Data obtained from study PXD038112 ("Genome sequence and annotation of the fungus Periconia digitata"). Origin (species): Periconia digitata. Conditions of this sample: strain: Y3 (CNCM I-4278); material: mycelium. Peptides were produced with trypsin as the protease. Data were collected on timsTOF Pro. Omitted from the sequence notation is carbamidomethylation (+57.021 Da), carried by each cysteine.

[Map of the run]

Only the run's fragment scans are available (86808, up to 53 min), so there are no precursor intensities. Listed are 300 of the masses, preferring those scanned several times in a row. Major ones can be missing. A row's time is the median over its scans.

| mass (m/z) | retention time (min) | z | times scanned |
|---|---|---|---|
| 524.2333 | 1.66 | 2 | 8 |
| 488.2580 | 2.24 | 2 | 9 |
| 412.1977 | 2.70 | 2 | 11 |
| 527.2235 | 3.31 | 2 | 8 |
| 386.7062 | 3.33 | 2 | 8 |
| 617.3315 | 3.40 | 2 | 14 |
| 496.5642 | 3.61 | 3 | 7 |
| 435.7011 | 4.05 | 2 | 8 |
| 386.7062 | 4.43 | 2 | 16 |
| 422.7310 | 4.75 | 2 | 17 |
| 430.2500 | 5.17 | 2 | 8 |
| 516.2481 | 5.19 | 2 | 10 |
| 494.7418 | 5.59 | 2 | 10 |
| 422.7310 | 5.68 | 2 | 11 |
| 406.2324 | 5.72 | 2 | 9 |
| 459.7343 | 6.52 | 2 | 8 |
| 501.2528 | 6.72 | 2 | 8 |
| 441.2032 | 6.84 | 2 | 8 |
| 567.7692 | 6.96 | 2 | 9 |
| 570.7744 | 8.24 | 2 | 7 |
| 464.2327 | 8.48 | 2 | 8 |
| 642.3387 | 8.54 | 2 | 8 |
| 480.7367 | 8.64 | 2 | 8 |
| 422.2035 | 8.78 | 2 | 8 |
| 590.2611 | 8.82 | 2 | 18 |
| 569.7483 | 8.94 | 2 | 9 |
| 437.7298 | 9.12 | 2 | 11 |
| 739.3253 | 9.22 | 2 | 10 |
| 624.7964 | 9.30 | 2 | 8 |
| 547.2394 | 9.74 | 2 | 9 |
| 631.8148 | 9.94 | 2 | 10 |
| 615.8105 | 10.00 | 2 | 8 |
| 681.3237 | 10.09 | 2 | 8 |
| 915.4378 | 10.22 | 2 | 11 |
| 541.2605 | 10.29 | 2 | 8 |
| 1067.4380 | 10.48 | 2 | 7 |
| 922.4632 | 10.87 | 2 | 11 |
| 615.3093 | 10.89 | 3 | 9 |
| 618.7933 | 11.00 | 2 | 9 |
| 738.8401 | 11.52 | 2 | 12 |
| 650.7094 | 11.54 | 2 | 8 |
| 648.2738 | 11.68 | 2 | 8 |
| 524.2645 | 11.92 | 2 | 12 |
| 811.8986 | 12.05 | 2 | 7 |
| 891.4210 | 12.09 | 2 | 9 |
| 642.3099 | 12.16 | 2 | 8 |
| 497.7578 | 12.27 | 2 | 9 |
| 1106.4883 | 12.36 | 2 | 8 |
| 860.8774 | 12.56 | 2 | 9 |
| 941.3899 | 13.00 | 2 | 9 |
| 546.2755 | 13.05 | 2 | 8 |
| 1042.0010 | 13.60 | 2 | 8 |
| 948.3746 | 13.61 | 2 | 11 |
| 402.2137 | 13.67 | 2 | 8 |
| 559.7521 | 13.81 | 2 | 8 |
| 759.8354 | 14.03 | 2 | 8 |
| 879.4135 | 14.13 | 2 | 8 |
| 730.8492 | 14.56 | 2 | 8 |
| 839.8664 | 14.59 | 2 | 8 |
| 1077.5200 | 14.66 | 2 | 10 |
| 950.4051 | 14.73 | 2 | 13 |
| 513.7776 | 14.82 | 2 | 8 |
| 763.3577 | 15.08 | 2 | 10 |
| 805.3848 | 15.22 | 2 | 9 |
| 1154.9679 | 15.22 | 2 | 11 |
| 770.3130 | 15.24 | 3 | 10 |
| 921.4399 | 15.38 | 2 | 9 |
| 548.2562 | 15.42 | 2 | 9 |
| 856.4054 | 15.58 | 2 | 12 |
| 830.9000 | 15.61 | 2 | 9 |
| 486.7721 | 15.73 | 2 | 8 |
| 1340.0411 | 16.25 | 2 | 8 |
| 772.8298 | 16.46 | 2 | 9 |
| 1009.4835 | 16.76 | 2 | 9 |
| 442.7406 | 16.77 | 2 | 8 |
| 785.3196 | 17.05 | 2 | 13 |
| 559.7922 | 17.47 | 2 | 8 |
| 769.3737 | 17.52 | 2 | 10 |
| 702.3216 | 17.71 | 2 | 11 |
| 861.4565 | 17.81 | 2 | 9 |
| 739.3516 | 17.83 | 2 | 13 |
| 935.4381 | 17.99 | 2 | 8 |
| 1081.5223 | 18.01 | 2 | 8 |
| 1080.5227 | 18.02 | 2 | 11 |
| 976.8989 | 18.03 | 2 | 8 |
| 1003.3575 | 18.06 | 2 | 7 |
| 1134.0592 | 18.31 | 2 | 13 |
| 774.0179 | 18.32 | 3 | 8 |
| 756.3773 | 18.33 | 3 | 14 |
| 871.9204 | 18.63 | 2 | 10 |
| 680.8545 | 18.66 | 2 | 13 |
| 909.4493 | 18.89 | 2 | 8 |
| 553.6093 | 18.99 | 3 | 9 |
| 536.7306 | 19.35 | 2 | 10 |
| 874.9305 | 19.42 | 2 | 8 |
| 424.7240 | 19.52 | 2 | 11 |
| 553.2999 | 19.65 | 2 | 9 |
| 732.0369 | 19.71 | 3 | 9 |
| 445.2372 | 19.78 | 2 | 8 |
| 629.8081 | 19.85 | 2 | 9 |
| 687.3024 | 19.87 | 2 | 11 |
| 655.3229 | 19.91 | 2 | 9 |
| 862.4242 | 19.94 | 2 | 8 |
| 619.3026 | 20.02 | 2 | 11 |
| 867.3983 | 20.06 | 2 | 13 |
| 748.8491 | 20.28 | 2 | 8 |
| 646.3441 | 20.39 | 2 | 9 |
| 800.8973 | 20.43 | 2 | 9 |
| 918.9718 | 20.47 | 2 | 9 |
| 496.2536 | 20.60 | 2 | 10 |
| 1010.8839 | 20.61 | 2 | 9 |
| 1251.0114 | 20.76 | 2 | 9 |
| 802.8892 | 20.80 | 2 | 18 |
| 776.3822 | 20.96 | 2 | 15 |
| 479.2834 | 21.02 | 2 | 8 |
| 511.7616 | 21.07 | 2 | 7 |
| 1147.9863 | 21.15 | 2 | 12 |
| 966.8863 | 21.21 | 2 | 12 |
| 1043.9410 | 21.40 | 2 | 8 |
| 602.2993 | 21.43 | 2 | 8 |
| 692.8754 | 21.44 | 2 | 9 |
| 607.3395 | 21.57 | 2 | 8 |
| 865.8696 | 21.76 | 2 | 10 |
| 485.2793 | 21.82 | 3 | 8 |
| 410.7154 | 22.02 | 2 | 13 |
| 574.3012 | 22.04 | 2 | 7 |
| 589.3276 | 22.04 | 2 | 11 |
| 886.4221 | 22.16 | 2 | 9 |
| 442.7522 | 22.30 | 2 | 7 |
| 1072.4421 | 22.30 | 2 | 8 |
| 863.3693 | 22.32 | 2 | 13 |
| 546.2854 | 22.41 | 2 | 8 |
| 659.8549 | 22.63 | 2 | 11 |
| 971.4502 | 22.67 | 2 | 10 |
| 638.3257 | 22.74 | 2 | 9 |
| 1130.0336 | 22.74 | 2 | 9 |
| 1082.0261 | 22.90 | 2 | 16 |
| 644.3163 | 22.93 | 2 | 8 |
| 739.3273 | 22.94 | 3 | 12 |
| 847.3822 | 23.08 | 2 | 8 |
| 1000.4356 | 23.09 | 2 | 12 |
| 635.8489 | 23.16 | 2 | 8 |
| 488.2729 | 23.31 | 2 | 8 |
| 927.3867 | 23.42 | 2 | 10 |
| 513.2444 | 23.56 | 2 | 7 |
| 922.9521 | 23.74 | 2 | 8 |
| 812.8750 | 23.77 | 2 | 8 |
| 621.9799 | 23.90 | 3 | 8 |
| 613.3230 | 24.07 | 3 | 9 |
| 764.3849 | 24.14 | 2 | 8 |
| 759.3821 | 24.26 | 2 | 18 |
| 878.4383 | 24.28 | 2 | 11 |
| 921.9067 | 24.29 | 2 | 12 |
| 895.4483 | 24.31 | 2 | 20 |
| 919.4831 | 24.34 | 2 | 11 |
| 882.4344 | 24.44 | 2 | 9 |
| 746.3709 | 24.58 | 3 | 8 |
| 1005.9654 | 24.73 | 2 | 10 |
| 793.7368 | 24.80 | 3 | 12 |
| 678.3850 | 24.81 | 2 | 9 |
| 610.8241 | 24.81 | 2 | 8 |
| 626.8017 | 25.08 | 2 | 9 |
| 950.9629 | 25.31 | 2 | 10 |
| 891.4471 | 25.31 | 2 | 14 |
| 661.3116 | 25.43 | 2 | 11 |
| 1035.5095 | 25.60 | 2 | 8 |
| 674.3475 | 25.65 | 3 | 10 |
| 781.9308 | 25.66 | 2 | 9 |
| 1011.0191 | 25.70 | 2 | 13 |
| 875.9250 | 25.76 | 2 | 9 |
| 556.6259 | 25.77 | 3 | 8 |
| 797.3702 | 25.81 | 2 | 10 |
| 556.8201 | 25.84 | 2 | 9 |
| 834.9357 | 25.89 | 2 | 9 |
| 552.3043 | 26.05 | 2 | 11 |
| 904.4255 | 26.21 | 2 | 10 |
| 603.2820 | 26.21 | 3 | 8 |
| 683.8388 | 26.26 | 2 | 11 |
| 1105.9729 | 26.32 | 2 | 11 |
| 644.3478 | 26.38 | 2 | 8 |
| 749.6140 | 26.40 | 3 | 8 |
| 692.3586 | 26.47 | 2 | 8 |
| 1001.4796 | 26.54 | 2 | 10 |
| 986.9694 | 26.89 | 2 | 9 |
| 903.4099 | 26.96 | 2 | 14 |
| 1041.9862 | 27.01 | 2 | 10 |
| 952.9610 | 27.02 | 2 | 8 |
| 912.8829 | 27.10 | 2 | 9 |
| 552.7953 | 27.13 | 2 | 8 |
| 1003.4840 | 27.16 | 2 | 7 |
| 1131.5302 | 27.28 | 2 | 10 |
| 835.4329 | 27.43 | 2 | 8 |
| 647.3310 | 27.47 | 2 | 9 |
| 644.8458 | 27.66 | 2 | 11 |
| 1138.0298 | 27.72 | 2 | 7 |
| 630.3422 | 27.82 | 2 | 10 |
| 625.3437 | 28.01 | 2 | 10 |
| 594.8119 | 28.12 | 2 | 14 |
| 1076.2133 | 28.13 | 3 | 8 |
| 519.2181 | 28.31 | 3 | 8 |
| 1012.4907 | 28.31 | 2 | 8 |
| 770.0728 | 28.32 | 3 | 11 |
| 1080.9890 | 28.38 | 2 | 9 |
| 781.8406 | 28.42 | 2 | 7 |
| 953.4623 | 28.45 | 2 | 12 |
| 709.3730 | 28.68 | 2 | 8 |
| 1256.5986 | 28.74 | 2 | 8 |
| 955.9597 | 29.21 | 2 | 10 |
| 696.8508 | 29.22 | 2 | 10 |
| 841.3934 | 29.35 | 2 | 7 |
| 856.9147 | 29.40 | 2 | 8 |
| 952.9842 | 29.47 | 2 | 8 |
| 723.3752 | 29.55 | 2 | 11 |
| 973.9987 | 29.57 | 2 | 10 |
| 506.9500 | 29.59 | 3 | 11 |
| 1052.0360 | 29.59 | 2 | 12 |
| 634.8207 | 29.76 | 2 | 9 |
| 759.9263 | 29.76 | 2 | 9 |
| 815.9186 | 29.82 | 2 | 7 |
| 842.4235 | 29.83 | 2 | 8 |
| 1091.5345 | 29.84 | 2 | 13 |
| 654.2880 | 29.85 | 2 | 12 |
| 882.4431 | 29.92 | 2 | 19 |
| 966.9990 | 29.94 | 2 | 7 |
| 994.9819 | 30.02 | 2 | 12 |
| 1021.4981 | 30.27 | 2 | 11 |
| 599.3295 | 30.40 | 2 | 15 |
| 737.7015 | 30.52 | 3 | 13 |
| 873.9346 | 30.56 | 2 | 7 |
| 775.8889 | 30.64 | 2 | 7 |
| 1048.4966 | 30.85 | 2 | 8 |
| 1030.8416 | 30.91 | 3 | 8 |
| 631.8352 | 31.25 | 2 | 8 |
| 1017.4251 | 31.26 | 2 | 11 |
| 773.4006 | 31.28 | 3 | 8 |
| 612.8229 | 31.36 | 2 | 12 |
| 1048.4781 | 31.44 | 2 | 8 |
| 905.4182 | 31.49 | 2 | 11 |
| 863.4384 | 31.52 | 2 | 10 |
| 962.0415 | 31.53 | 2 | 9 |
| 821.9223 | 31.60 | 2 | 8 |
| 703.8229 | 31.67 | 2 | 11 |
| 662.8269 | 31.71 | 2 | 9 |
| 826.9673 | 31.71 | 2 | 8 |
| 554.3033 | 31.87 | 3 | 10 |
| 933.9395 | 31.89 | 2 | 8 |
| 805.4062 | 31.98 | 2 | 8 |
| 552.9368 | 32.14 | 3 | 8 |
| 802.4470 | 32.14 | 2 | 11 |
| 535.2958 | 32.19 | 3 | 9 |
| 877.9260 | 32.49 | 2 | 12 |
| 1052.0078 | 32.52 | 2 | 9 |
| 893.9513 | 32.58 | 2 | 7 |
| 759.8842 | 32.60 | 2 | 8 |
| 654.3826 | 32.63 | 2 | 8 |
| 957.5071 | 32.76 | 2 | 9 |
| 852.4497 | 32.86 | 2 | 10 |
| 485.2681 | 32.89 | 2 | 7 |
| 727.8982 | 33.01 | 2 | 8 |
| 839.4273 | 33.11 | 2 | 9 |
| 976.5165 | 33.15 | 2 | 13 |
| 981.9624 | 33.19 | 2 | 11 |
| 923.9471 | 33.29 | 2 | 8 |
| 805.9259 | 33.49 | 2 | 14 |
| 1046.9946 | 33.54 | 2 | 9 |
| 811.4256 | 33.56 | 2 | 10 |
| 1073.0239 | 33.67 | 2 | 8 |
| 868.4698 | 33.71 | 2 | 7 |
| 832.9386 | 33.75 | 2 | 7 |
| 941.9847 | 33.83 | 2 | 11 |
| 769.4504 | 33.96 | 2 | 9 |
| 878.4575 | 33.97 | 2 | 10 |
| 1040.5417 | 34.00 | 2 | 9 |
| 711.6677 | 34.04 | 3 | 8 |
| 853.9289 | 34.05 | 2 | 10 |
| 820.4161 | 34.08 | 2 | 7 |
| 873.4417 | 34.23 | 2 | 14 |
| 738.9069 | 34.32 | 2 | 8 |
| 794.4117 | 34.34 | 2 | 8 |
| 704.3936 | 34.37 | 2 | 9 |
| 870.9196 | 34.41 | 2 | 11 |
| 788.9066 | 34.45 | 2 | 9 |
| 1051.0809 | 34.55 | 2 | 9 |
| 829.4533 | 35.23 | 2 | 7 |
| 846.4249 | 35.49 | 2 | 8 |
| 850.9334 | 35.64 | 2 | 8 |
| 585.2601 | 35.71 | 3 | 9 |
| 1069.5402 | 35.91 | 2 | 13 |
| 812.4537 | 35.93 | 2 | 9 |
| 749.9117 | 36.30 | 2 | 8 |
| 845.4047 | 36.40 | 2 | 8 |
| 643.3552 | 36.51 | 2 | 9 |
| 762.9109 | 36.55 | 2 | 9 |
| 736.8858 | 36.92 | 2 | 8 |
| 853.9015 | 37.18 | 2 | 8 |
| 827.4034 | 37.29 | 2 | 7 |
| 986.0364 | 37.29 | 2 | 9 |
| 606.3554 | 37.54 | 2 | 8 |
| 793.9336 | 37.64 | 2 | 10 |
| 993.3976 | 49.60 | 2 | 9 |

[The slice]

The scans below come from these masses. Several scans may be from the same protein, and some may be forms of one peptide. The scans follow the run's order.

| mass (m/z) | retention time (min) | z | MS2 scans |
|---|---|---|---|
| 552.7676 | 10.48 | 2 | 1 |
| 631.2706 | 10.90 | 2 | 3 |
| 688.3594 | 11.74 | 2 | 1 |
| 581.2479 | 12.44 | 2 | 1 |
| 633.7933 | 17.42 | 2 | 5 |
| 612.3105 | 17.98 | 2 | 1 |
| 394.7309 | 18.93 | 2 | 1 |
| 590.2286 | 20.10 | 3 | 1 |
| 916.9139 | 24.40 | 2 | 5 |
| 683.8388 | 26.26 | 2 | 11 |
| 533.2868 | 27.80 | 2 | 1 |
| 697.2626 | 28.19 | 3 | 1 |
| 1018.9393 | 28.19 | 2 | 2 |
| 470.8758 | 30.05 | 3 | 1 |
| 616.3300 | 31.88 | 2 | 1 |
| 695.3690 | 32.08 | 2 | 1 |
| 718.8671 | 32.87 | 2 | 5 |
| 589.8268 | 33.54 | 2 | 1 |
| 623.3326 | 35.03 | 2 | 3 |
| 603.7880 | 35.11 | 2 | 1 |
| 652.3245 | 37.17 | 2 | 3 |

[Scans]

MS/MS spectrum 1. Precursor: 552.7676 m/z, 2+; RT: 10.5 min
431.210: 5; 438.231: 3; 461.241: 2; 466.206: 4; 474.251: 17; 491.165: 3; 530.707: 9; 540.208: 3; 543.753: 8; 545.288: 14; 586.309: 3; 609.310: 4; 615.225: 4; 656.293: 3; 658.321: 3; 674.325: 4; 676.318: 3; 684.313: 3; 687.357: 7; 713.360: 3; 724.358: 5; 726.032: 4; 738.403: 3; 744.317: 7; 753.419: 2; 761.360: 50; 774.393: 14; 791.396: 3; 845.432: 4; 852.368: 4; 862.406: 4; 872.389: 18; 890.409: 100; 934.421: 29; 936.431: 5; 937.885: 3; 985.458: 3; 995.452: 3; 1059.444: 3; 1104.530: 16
Hits: {"TLESEAPTEK": 0.99}
From: Uncharacterized protein (PDIGIT_LOCUS10047, A0A9W4UL93)
Assignments: y4 (474.25), y5 (545.29), y6 (674.33), y7 (761.36), y8 (890.41), b4 (431.21), y8-H2O (872.39), p (1104.53)

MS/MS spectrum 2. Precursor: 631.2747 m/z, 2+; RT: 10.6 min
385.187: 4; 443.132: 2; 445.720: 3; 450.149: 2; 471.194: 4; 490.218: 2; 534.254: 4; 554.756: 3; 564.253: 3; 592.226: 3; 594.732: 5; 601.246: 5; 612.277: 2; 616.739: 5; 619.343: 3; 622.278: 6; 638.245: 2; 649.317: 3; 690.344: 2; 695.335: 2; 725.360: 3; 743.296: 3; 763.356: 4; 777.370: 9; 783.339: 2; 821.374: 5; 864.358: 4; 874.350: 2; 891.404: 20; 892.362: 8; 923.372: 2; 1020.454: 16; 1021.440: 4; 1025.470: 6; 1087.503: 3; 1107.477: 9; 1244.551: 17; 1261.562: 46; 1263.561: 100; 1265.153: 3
Hits: {"GPSEDEINDASK": 0.90}
From: Uncharacterized protein (PDIGIT_LOCUS10047, A0A9W4UL93)
Assignments: y5 (534.25), y8 (891.40), y9 (1020.45), y10 (1107.48), p-H2O²⁺ (622.28), p (1261.56)

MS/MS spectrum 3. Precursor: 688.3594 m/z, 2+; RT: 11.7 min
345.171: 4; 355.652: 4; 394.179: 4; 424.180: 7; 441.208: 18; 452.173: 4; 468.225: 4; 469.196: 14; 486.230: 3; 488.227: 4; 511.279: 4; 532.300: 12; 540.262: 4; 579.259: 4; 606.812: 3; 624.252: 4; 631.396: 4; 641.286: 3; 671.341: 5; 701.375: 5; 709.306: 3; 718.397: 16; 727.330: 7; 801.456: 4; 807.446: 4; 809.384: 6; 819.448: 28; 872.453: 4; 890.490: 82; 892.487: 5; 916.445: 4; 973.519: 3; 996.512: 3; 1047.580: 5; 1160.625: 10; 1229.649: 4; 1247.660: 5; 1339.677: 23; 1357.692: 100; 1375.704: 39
Hits: {"QSNGVATSVAVSQK": 0.90}
From: Uncharacterized protein (PDIGIT_LOCUS10047, A0A9W4UL93)
Assignments: y5 (532.30), y7 (718.40), y8 (819.45), y9 (890.49), y12 (1160.63), y13 (1247.66), b5 (486.23), y3-NH3 (345.17), y7-NH3 (701.38), y8-H2O (801.46), y13-H2O (1229.65), b5-H2O (468.23), b5-NH3 (469.20), b7-NH3 (641.29), b8-H2O (727.33), b11-H2O (996.51), p (1375.70)

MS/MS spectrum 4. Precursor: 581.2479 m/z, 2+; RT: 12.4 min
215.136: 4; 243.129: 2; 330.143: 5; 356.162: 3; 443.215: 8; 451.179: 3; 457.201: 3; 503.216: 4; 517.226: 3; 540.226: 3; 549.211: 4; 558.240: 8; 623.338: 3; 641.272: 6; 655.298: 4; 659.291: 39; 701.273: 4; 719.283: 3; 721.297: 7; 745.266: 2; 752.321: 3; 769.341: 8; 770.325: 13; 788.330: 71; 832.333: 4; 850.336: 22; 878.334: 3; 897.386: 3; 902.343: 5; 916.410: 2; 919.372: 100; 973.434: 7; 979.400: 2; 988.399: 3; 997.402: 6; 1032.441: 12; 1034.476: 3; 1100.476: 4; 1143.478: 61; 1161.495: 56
Hits: {"ELMETDMHR": 0.99}
From: Mitogen-activated protein kinase (PDIGIT_LOCUS8153, A0A9W4XRP6)
Assignments: y3 (443.22), y4 (558.24), y5 (659.29), y5²⁺ (330.14), y6 (788.33), y7 (919.37), y8 (1032.44), b2 (243.13), b4 (503.22), b6 (719.28), b7 (850.34), y4-H2O (540.23), y5-H2O (641.27), y6-H2O (770.33), y7-NH3 (902.34), y7-H2O²⁺ (451.18), b3-H2O (356.16), b6-H2O (701.27), b7-H2O (832.33), a2 (215.14), p (1161.50)

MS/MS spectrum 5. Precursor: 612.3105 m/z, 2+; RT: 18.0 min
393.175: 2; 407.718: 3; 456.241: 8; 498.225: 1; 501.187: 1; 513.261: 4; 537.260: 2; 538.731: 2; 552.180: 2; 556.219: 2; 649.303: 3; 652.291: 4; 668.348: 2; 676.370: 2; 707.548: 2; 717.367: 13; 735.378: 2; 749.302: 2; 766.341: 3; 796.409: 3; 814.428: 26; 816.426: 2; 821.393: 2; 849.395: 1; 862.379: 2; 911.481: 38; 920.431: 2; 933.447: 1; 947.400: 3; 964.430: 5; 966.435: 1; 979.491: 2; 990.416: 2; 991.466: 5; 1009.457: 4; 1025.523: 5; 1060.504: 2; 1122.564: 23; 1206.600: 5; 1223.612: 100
Hits: {"TPNPPGAVDDLK": 0.99}
From: Uncharacterized protein (PDIGIT_LOCUS10047, A0A9W4UL93)
Assignments: y7 (717.37), y8 (814.43), y8²⁺ (407.72), y9 (911.48), y9²⁺ (456.24), y10 (1025.52), y10²⁺ (513.26), y11 (1122.56), b9 (849.40), b10 (964.43), y8-H2O (796.41), b4-NH3 (393.18), b10-NH3 (947.40), b11-NH3 (1060.50), p (1223.61), int PPGAVD (537.26)

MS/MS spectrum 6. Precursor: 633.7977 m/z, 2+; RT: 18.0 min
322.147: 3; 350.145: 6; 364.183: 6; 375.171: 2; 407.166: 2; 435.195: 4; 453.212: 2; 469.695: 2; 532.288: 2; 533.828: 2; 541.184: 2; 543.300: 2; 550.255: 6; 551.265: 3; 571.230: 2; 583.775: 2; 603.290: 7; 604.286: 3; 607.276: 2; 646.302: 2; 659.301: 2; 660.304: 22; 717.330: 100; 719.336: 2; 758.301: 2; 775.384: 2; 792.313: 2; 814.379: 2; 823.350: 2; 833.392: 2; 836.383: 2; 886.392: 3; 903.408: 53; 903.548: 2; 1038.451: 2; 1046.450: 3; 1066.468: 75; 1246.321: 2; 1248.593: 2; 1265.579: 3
Hits: {"TVYWGGPACQK": 0.99}
From: DUF3844 domain-containing protein (PDIGIT_LOCUS2170, A0A9W4U4A5)
Assignments: y3 (435.20), y5 (603.29), y6 (660.30), y7 (717.33), y8 (903.41), y9 (1066.47), b3 (364.18), b4 (550.26), b5 (607.28), y6-NH3²⁺ (322.15), y8-NH3 (886.39), b6-H2O (646.30), b8-H2O (814.38), int YW (350.15), int YWG (407.17)

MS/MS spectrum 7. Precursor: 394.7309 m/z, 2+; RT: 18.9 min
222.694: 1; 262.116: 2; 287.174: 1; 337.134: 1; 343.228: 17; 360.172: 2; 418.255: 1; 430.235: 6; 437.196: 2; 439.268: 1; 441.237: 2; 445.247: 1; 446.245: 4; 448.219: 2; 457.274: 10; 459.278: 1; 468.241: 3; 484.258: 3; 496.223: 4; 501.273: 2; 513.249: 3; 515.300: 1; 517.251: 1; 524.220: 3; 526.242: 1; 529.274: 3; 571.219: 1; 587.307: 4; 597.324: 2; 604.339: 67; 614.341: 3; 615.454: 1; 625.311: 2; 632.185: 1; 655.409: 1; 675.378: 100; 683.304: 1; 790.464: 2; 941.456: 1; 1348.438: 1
Hits: {"LAFNPVK": 0.50, "IAFNPVK": 0.50}
From: Mitogen-activated protein kinase (PDIGIT_LOCUS8153, A0A9W4XRP6)
Assignments for the leading candidate: y3 (343.23), y4 (457.27), y5 (604.34), y6 (675.38), b4 (446.25), y5-NH3 (587.31), int FN (262.12)

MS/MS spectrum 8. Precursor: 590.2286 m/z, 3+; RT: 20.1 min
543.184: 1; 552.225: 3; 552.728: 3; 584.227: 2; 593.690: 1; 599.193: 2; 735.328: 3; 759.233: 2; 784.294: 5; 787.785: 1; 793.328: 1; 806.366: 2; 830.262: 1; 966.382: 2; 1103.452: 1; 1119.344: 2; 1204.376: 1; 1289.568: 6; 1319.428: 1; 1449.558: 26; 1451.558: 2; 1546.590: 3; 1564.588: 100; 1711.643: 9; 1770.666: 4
Hits: {"GFDCWHCACEAEVK": 0.90}
From: DUF3844 domain-containing protein (PDIGIT_LOCUS2170, A0A9W4U4A5)
Assignments: y6 (735.33), y7 (806.37), y8 (966.38), y9 (1103.45), y9²⁺ (552.23), y11 (1449.56), y12 (1564.59), y13 (1711.64), y12-H2O (1546.59), p-H2O³⁺ (584.23), y9²⁺ iso1 (552.73)

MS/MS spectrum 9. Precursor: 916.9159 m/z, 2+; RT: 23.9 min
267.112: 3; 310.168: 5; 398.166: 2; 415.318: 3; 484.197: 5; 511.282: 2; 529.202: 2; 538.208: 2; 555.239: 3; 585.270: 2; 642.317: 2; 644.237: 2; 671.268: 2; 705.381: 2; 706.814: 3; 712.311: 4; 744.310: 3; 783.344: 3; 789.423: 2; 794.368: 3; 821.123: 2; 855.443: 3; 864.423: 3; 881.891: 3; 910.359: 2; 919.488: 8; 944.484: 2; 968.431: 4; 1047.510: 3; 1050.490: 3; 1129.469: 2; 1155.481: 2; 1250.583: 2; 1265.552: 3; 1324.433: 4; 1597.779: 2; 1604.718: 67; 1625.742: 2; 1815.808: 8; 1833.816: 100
Hits: {"DIPQEEADTESLDATAK": 0.90}
From: Uncharacterized protein (PDIGIT_LOCUS10047, A0A9W4UL93)
Assignments: y7 (705.38), y10 (1050.49), y12 (1250.58), y15 (1604.72), b6 (712.31), b7 (783.34), int PQEEA (555.24)

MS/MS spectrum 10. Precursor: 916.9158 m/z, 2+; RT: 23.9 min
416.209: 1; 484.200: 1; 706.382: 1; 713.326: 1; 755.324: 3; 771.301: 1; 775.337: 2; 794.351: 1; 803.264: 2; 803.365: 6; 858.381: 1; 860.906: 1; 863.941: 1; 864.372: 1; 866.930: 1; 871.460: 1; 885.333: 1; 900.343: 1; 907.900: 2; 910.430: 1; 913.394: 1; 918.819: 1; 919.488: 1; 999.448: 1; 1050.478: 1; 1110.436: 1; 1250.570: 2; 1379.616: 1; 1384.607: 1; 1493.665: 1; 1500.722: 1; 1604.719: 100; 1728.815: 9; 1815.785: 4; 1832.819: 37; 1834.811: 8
The same precursor as scan 9 and at about the same time. The peaks in common include that scan's y10, y12 and y15.
Hits: {"DIPQEEADTESLDATAK": 0.90}
From: Uncharacterized protein (PDIGIT_LOCUS10047, A0A9W4UL93)
Assignments: y10 (1050.48), y12 (1250.57), y13 (1379.62), y15 (1604.72), y15-NH3²⁺ (794.35), p-H2O²⁺ (907.90), int PQEE (484.20)

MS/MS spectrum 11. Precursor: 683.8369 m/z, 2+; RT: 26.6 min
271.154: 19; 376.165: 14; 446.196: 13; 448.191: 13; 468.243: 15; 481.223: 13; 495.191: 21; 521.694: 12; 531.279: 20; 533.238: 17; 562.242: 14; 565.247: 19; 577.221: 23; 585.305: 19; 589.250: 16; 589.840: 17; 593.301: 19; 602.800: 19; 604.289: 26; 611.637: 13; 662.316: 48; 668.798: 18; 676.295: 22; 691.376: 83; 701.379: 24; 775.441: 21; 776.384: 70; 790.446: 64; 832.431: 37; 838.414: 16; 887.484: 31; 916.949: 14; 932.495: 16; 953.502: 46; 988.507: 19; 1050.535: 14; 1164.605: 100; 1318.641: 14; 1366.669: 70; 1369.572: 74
Hits: {"SDPNYVGIICTK": 0.90}
From: Protein-serine/threonine kinase (PDIGIT_LOCUS12714, A0A9W4USI9)
Assignments: y6 (691.38), y7 (790.45), y8 (953.50), y10 (1164.61), b5 (577.22), b6 (676.30), y9-NH3 (1050.54)

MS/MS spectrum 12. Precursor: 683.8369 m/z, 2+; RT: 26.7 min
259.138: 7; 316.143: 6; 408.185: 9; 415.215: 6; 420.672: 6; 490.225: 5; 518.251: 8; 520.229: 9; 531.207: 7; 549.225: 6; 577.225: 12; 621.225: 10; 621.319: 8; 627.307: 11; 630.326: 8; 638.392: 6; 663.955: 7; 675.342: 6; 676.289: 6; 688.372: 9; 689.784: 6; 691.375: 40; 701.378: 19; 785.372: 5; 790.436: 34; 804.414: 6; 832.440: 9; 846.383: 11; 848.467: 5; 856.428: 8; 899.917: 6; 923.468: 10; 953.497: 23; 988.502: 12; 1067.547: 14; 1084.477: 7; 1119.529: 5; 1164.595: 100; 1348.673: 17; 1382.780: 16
Same precursor as scan 11 and at about the same time. Recurring here: that scan's b5, b6, y6, y7, y8 and y10.
Hits: {"SDPNYVGIICTK": 0.99}
From: Protein-serine/threonine kinase (PDIGIT_LOCUS12714, A0A9W4USI9)
Assignments: y3 (408.19), y6 (691.38), y7 (790.44), y8 (953.50), y9 (1067.55), y10 (1164.60), b5 (577.23), b6 (676.29), b8 (846.38), b10 (1119.53), a5 (549.23)

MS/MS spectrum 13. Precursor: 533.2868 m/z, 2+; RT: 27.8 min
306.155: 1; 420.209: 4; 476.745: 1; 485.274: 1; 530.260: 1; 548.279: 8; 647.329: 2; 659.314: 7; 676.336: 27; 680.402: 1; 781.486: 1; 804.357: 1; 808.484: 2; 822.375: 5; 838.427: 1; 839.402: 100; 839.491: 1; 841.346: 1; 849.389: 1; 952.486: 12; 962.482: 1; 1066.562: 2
Hits: {"LIYQEIMR": 0.99}
From: Mitogen-activated protein kinase (PDIGIT_LOCUS8153, A0A9W4XRP6)
Assignments: y2 (306.16), y4 (548.28), y5 (676.34), y6 (839.40), y6²⁺ (420.21), y7 (952.49), y7²⁺ (476.75), b5 (647.33), y4-H2O (530.26), y5-NH3 (659.31), y6-NH3 (822.38)

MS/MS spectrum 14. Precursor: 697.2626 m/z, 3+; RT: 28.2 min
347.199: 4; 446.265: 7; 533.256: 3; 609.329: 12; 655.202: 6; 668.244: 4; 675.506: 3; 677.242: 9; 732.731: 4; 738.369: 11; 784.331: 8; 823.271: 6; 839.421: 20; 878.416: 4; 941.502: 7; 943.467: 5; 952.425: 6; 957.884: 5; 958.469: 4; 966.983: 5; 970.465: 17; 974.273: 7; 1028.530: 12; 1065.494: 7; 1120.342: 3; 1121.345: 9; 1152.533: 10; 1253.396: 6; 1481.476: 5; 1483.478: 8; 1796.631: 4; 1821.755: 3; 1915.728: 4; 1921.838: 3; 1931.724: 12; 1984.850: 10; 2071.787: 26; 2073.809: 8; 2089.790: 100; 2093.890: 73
Hits: {"SAASTEDNSGFMTEYVATR and an iron(III) ion in place of three protons (+52.911 Da), position not fixed by the fragments": 0.40}
From: Mitogen-activated protein kinase (PDIGIT_LOCUS8153, A0A9W4XRP6), if the peptide is right
Assignments: y3 (347.20), y4 (446.27), y5 (609.33), y6 (738.37), y7 (839.42), y8 (970.47), y17 (1931.72), b11 (1120.34), b14 (1481.48), b17-H2O (1796.63), p (2089.79)

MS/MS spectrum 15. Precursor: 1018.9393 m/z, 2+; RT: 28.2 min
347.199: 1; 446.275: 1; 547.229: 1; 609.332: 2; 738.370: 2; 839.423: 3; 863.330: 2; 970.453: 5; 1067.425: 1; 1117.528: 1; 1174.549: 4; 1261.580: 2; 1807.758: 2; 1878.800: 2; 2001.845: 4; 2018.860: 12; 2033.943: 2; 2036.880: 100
Hits: {"SAASTEDNSGFMTEYVATR": 0.99}
From: Mitogen-activated protein kinase (PDIGIT_LOCUS8153, A0A9W4XRP6)
Assignments: y3 (347.20), y4 (446.28), y5 (609.33), y6 (738.37), y7 (839.42), y8 (970.45), y9 (1117.53), y10 (1174.55), y11 (1261.58), y16 (1807.76), y17 (1878.80), b6 (547.23), b9 (863.33), b11 (1067.43), p (2036.88)

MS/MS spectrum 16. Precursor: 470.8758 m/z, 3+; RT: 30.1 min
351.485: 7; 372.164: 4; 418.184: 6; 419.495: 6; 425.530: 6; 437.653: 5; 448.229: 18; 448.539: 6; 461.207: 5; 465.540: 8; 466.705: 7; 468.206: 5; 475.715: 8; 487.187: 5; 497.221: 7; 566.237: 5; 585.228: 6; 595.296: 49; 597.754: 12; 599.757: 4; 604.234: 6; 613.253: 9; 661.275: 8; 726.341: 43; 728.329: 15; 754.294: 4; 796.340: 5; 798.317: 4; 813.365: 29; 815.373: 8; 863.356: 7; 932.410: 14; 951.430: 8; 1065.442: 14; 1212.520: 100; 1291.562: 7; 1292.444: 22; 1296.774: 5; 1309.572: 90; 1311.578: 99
Hits: {"TPFDHSMFCLR": 0.99}
From: Mitogen-activated protein kinase (PDIGIT_LOCUS8153, A0A9W4XRP6)
Assignments: y3 (448.23), y4 (595.30), y5 (726.34), y6 (813.37), y7²⁺ (475.72), y8 (1065.44), y9 (1212.52), y10 (1309.57), b4 (461.21), y6-NH3 (796.34), y7-H2O (932.41), y7-H2O²⁺ (466.71), y9-H2O²⁺ (597.75), y10-H2O (1291.56), b7-H2O (798.32), int FDHS (487.19)

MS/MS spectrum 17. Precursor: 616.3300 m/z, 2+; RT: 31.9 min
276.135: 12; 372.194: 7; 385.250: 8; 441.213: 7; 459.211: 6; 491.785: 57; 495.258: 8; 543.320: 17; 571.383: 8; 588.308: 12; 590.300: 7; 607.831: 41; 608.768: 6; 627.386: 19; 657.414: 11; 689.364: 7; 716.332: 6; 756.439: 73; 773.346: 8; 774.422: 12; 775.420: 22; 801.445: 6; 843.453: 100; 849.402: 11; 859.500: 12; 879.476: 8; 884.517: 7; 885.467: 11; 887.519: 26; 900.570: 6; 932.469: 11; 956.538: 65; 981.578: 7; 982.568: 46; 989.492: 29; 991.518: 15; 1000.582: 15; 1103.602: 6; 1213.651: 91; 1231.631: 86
Hits: {"QFLSEELPIR": 0.99}
From: Protein-serine/threonine kinase (PDIGIT_LOCUS12714, A0A9W4USI9)
Assignments: y3 (385.25), y5 (627.39), y6 (756.44), y7 (843.45), y8 (956.54), y9 (1103.60), b2 (276.14), b3-NH3 (372.19), b6-H2O (716.33), p-NH3²⁺ (607.83)

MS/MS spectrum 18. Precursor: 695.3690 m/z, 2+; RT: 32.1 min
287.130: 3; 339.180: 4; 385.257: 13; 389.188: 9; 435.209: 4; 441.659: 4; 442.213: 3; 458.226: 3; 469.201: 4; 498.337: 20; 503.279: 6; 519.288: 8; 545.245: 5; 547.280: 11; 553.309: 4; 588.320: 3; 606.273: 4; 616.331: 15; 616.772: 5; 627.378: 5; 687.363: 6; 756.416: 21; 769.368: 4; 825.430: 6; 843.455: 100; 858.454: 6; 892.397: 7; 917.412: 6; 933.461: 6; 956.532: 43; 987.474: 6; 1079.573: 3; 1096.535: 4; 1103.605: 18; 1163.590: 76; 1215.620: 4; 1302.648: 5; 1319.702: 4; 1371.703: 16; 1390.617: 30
Against scan 17, the neutral mass is about 158.08 Da heavier. The peaks in common include that scan's y3, y5, y7, y8 and y9.
Hits: {"ASQFLSEELPIR": 0.99}
From: Protein-serine/threonine kinase (PDIGIT_LOCUS12714, A0A9W4USI9)
Assignments: y3 (385.26), y4 (498.34), y5 (627.38), y6 (756.42), y7 (843.46), y8 (956.53), y9 (1103.61), y10²⁺ (616.33), b3 (287.13), b5 (547.28), b8 (892.40), b11 (1215.62), y7-H2O (825.43), b9-H2O (987.47), a5 (519.29)

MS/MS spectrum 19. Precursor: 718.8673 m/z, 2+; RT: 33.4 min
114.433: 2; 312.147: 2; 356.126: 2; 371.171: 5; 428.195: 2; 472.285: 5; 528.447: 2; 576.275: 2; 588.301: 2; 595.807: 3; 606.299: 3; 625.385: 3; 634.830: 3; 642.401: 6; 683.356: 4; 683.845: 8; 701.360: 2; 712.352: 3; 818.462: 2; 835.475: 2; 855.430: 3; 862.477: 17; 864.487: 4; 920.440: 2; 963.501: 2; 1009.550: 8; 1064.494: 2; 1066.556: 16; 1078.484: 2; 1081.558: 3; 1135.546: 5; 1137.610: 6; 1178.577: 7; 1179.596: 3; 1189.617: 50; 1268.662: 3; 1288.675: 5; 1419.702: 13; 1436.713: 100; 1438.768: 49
Hits: {"APMAGFGYGLPISR": 0.99}
From: Protein-serine/threonine kinase (PDIGIT_LOCUS12714, A0A9W4USI9)
Assignments: y4 (472.29), y6 (642.40), y8 (862.48), y9 (1009.55), y10 (1066.56), y11 (1137.61), y12 (1268.66), y12²⁺ (634.83), y13²⁺ (683.36), b4 (371.17), b5 (428.20)

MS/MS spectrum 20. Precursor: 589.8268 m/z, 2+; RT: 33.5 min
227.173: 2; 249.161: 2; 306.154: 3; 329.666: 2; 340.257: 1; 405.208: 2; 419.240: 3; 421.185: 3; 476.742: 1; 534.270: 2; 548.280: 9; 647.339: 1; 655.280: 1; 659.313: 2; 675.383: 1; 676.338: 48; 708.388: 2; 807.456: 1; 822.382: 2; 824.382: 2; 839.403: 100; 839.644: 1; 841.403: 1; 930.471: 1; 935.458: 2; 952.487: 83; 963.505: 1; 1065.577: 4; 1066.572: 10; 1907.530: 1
Compared with scan 13, the neutral mass is about 113.08 Da heavier. Shared peaks include scan 13's y2, y4, y5, y6, y7 and y7²⁺.
Hits: {"LLIYQEIMR": 0.99}
From: Mitogen-activated protein kinase (PDIGIT_LOCUS8153, A0A9W4XRP6)
Assignments: y2 (306.15), y3 (419.24), y4 (548.28), y5 (676.34), y6 (839.40), y7 (952.49), y7²⁺ (476.74), y8 (1065.58), b2 (227.17), b3 (340.26), y5-NH3 (659.31), y5-H2O²⁺ (329.67), y6-NH3 (822.38), y7-NH3 (935.46), int IYQ (405.21)

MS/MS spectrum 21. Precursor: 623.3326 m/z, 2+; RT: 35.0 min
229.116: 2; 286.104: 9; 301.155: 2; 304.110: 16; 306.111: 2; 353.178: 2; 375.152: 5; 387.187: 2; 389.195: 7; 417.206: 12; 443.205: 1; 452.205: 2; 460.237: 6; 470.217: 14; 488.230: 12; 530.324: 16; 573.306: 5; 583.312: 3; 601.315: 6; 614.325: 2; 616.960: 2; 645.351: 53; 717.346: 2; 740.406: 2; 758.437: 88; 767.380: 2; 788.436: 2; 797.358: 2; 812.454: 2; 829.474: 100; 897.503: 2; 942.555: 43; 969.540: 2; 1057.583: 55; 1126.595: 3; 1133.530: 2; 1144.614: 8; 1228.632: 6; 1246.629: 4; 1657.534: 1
Hits: {"TSDLALDLLER": 0.99}
From: Mitogen-activated protein kinase (PDIGIT_LOCUS8153, A0A9W4XRP6)
Assignments: y4 (530.32), y5 (645.35), y6 (758.44), y7 (829.47), y8 (942.56), y9 (1057.58), y10 (1144.61), b3 (304.11), b5 (488.23), b6 (601.32), y7-NH3 (812.45), y10-H2O (1126.60), b3-H2O (286.10), b5-H2O (470.22), b6-H2O (583.31), a5 (460.24), p-H2O²⁺ (614.33), int DL (229.12), int SDLA (387.19)

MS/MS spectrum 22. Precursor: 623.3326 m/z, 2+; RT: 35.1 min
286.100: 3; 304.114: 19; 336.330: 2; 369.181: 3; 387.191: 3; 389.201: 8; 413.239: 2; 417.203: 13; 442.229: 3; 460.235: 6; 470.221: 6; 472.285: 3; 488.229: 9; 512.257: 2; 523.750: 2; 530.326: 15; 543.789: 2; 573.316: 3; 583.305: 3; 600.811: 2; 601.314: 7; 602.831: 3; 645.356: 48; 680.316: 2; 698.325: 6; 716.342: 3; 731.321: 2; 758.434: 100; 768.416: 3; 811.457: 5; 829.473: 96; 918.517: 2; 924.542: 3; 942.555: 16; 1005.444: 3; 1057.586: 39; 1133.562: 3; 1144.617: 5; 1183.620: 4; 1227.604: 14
Same precursor as scan 21 and at about the same time. The peaks in common include that scan's b6, y4, y5, y6, y7, y8, y9 and y10.
Hits: {"TSDLALDLLER": 0.99}
From: Mitogen-activated protein kinase (PDIGIT_LOCUS8153, A0A9W4XRP6)
Assignments: y4 (530.33), y5 (645.36), y6 (758.43), y7 (829.47), y8 (942.56), y9 (1057.59), y10 (1144.62), b3 (304.11), b4 (417.20), b5 (488.23), b6 (601.31), b7 (716.34), y7-H2O (811.46), y8-H2O (924.54), b3-H2O (286.10), b5-H2O (470.22), b6-H2O (583.31), b7-H2O (698.33), a4 (389.20), a5 (460.24), int DLAL (413.24)

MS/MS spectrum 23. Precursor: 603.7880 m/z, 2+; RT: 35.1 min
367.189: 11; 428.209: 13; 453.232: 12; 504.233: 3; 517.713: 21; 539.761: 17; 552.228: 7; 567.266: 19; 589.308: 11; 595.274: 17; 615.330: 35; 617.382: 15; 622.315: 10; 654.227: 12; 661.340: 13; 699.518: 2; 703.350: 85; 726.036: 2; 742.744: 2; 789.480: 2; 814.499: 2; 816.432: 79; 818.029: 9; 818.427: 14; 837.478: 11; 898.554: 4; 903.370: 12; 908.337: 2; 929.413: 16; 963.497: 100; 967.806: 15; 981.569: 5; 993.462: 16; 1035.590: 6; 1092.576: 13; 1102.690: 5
Hits: {"NEFLNDWLR": 0.75}
From: DUF3844 domain-containing protein (PDIGIT_LOCUS2170, A0A9W4U4A5), if the peptide is right
Assignments: y4 (589.31), y5 (703.35), y6 (816.43), y7 (963.50), p-NH3²⁺ (595.27)

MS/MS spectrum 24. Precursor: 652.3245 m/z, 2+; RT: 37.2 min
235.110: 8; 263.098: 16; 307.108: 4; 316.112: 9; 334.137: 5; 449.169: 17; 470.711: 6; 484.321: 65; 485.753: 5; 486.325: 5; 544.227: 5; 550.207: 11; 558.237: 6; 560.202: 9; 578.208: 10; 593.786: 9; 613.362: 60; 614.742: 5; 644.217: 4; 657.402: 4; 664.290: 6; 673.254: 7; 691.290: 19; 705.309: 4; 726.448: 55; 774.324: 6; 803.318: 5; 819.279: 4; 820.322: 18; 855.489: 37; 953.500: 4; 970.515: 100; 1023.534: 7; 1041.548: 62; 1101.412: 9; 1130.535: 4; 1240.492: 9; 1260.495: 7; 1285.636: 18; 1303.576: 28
Hits: {"DFADELEPLVR": 0.99}
From: Uncharacterized protein (PDIGIT_LOCUS10047, A0A9W4UL93)
Assignments: y4 (484.32), y5 (613.36), y6 (726.45), y7 (855.49), y8 (970.52), y9 (1041.55), b2 (263.10), b3 (334.14), b4 (449.17), b5 (578.21), b6 (691.29), b7 (820.32), y8-NH3 (953.50), y9-H2O (1023.53), b5-H2O (560.20), a2 (235.11), a5 (550.21), int ADE (316.11)

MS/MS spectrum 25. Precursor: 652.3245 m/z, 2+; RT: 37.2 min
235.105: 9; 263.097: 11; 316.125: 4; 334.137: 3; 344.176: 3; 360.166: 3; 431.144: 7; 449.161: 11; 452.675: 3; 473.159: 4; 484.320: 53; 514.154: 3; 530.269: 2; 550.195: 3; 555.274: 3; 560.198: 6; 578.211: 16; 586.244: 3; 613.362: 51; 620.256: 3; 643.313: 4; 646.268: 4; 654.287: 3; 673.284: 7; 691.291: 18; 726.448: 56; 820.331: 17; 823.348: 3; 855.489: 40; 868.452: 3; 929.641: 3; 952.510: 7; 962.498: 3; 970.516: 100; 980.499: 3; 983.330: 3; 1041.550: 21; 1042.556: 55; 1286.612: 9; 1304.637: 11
The same precursor as scan 24 and at about the same time. Recurring here: scan 24's b6, b7, y4, y5, y6, y7, y8 and y9.
Hits: {"DFADELEPLVR": 0.99}
From: Uncharacterized protein (PDIGIT_LOCUS10047, A0A9W4UL93)
Assignments: y4 (484.32), y5 (613.36), y6 (726.45), y7 (855.49), y8 (970.52), y9 (1041.55), b2 (263.10), b3 (334.14), b4 (449.16), b5 (578.21), b6 (691.29), b7 (820.33), y8-H2O (952.51), b3-H2O (316.13), b5-H2O (560.20), b6-H2O (673.28), a2 (235.11), p-H2O²⁺ (643.31)

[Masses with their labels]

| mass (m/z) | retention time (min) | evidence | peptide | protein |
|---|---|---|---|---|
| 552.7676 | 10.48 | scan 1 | TLESEAPTEK | Uncharacterized protein (A0A9W4UL93) |
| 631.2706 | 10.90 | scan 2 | GPSEDEINDASK | Uncharacterized protein (A0A9W4UL93) |
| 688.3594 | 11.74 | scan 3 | QSNGVATSVAVSQK | Uncharacterized protein (A0A9W4UL93) |
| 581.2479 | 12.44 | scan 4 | ELMETDMHR | Mitogen-activated protein kinase (A0A9W4XRP6) |
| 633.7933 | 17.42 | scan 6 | TVYWGGPACQK | DUF3844 domain-containing protein (A0A9W4U4A5) |
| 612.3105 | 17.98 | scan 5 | TPNPPGAVDDLK | Uncharacterized protein (A0A9W4UL93) |
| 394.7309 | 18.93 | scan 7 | LAFNPVK (I or L uncertain) | Mitogen-activated protein kinase (A0A9W4XRP6) |
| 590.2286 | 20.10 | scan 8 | GFDCWHCACEAEVK | DUF3844 domain-containing protein (A0A9W4U4A5) |
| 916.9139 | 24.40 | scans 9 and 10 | DIPQEEADTESLDATAK | Uncharacterized protein (A0A9W4UL93) |
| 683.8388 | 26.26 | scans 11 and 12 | SDPNYVGIICTK | Protein-serine/threonine kinase (A0A9W4USI9) |
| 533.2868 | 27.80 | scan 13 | LIYQEIMR | Mitogen-activated protein kinase (A0A9W4XRP6) |
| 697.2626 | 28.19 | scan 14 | SAASTEDNSGFMTEYVATR with an iron(III) ion in place of three protons (+52.911 Da); the site is not settled (only a guess) | Mitogen-activated protein kinase (A0A9W4XRP6), if the peptide is right |
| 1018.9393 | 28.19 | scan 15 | SAASTEDNSGFMTEYVATR | Mitogen-activated protein kinase (A0A9W4XRP6) |
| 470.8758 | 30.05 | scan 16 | TPFDHSMFCLR | Mitogen-activated protein kinase (A0A9W4XRP6) |
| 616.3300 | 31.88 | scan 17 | QFLSEELPIR | Protein-serine/threonine kinase (A0A9W4USI9) |
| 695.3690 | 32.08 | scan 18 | ASQFLSEELPIR | Protein-serine/threonine kinase (A0A9W4USI9) |
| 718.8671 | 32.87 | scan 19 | APMAGFGYGLPISR | Protein-serine/threonine kinase (A0A9W4USI9) |
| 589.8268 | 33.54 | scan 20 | LLIYQEIMR | Mitogen-activated protein kinase (A0A9W4XRP6) |
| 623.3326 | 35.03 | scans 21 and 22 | TSDLALDLLER | Mitogen-activated protein kinase (A0A9W4XRP6) |
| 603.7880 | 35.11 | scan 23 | NEFLNDWLR (uncertain) | DUF3844 domain-containing protein (A0A9W4U4A5), if the peptide is right |
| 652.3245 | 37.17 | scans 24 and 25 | DFADELEPLVR | Uncharacterized protein (A0A9W4UL93) |

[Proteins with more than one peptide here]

- Scans 1, 2, 3, 5, 9, 10, 24 and 25: 6 peptides of Uncharacterized protein (PDIGIT_LOCUS10047, A0A9W4UL93). These scans cover residues 62-78, 317-328, 826-847, 1267-1277 and 1429-1442 of its 1544 residues.
- Scans 4, 7, 13, 15, 16, 20, 21 and 22: 7 peptides of Mitogen-activated protein kinase (PDIGIT_LOCUS8153, A0A9W4XRP6). These scans cover residues 54-64, 103-111, 170-188, 279-289, 291-297 and 346-354 of its 354 residues. Scan 14 may belong here too.
- Scans 6 and 8: 2 peptides of DUF3844 domain-containing protein (PDIGIT_LOCUS2170, A0A9W4U4A5). These scans cover residues 314-327 and 340-350 of its 400 residues. Scan 23 may belong here too.
- Scans 11, 12, 17, 18 and 19: 4 peptides of Protein-serine/threonine kinase (PDIGIT_LOCUS12714, A0A9W4USI9). These scans cover residues 44-55, 251-262 and 393-406 of its 443 residues.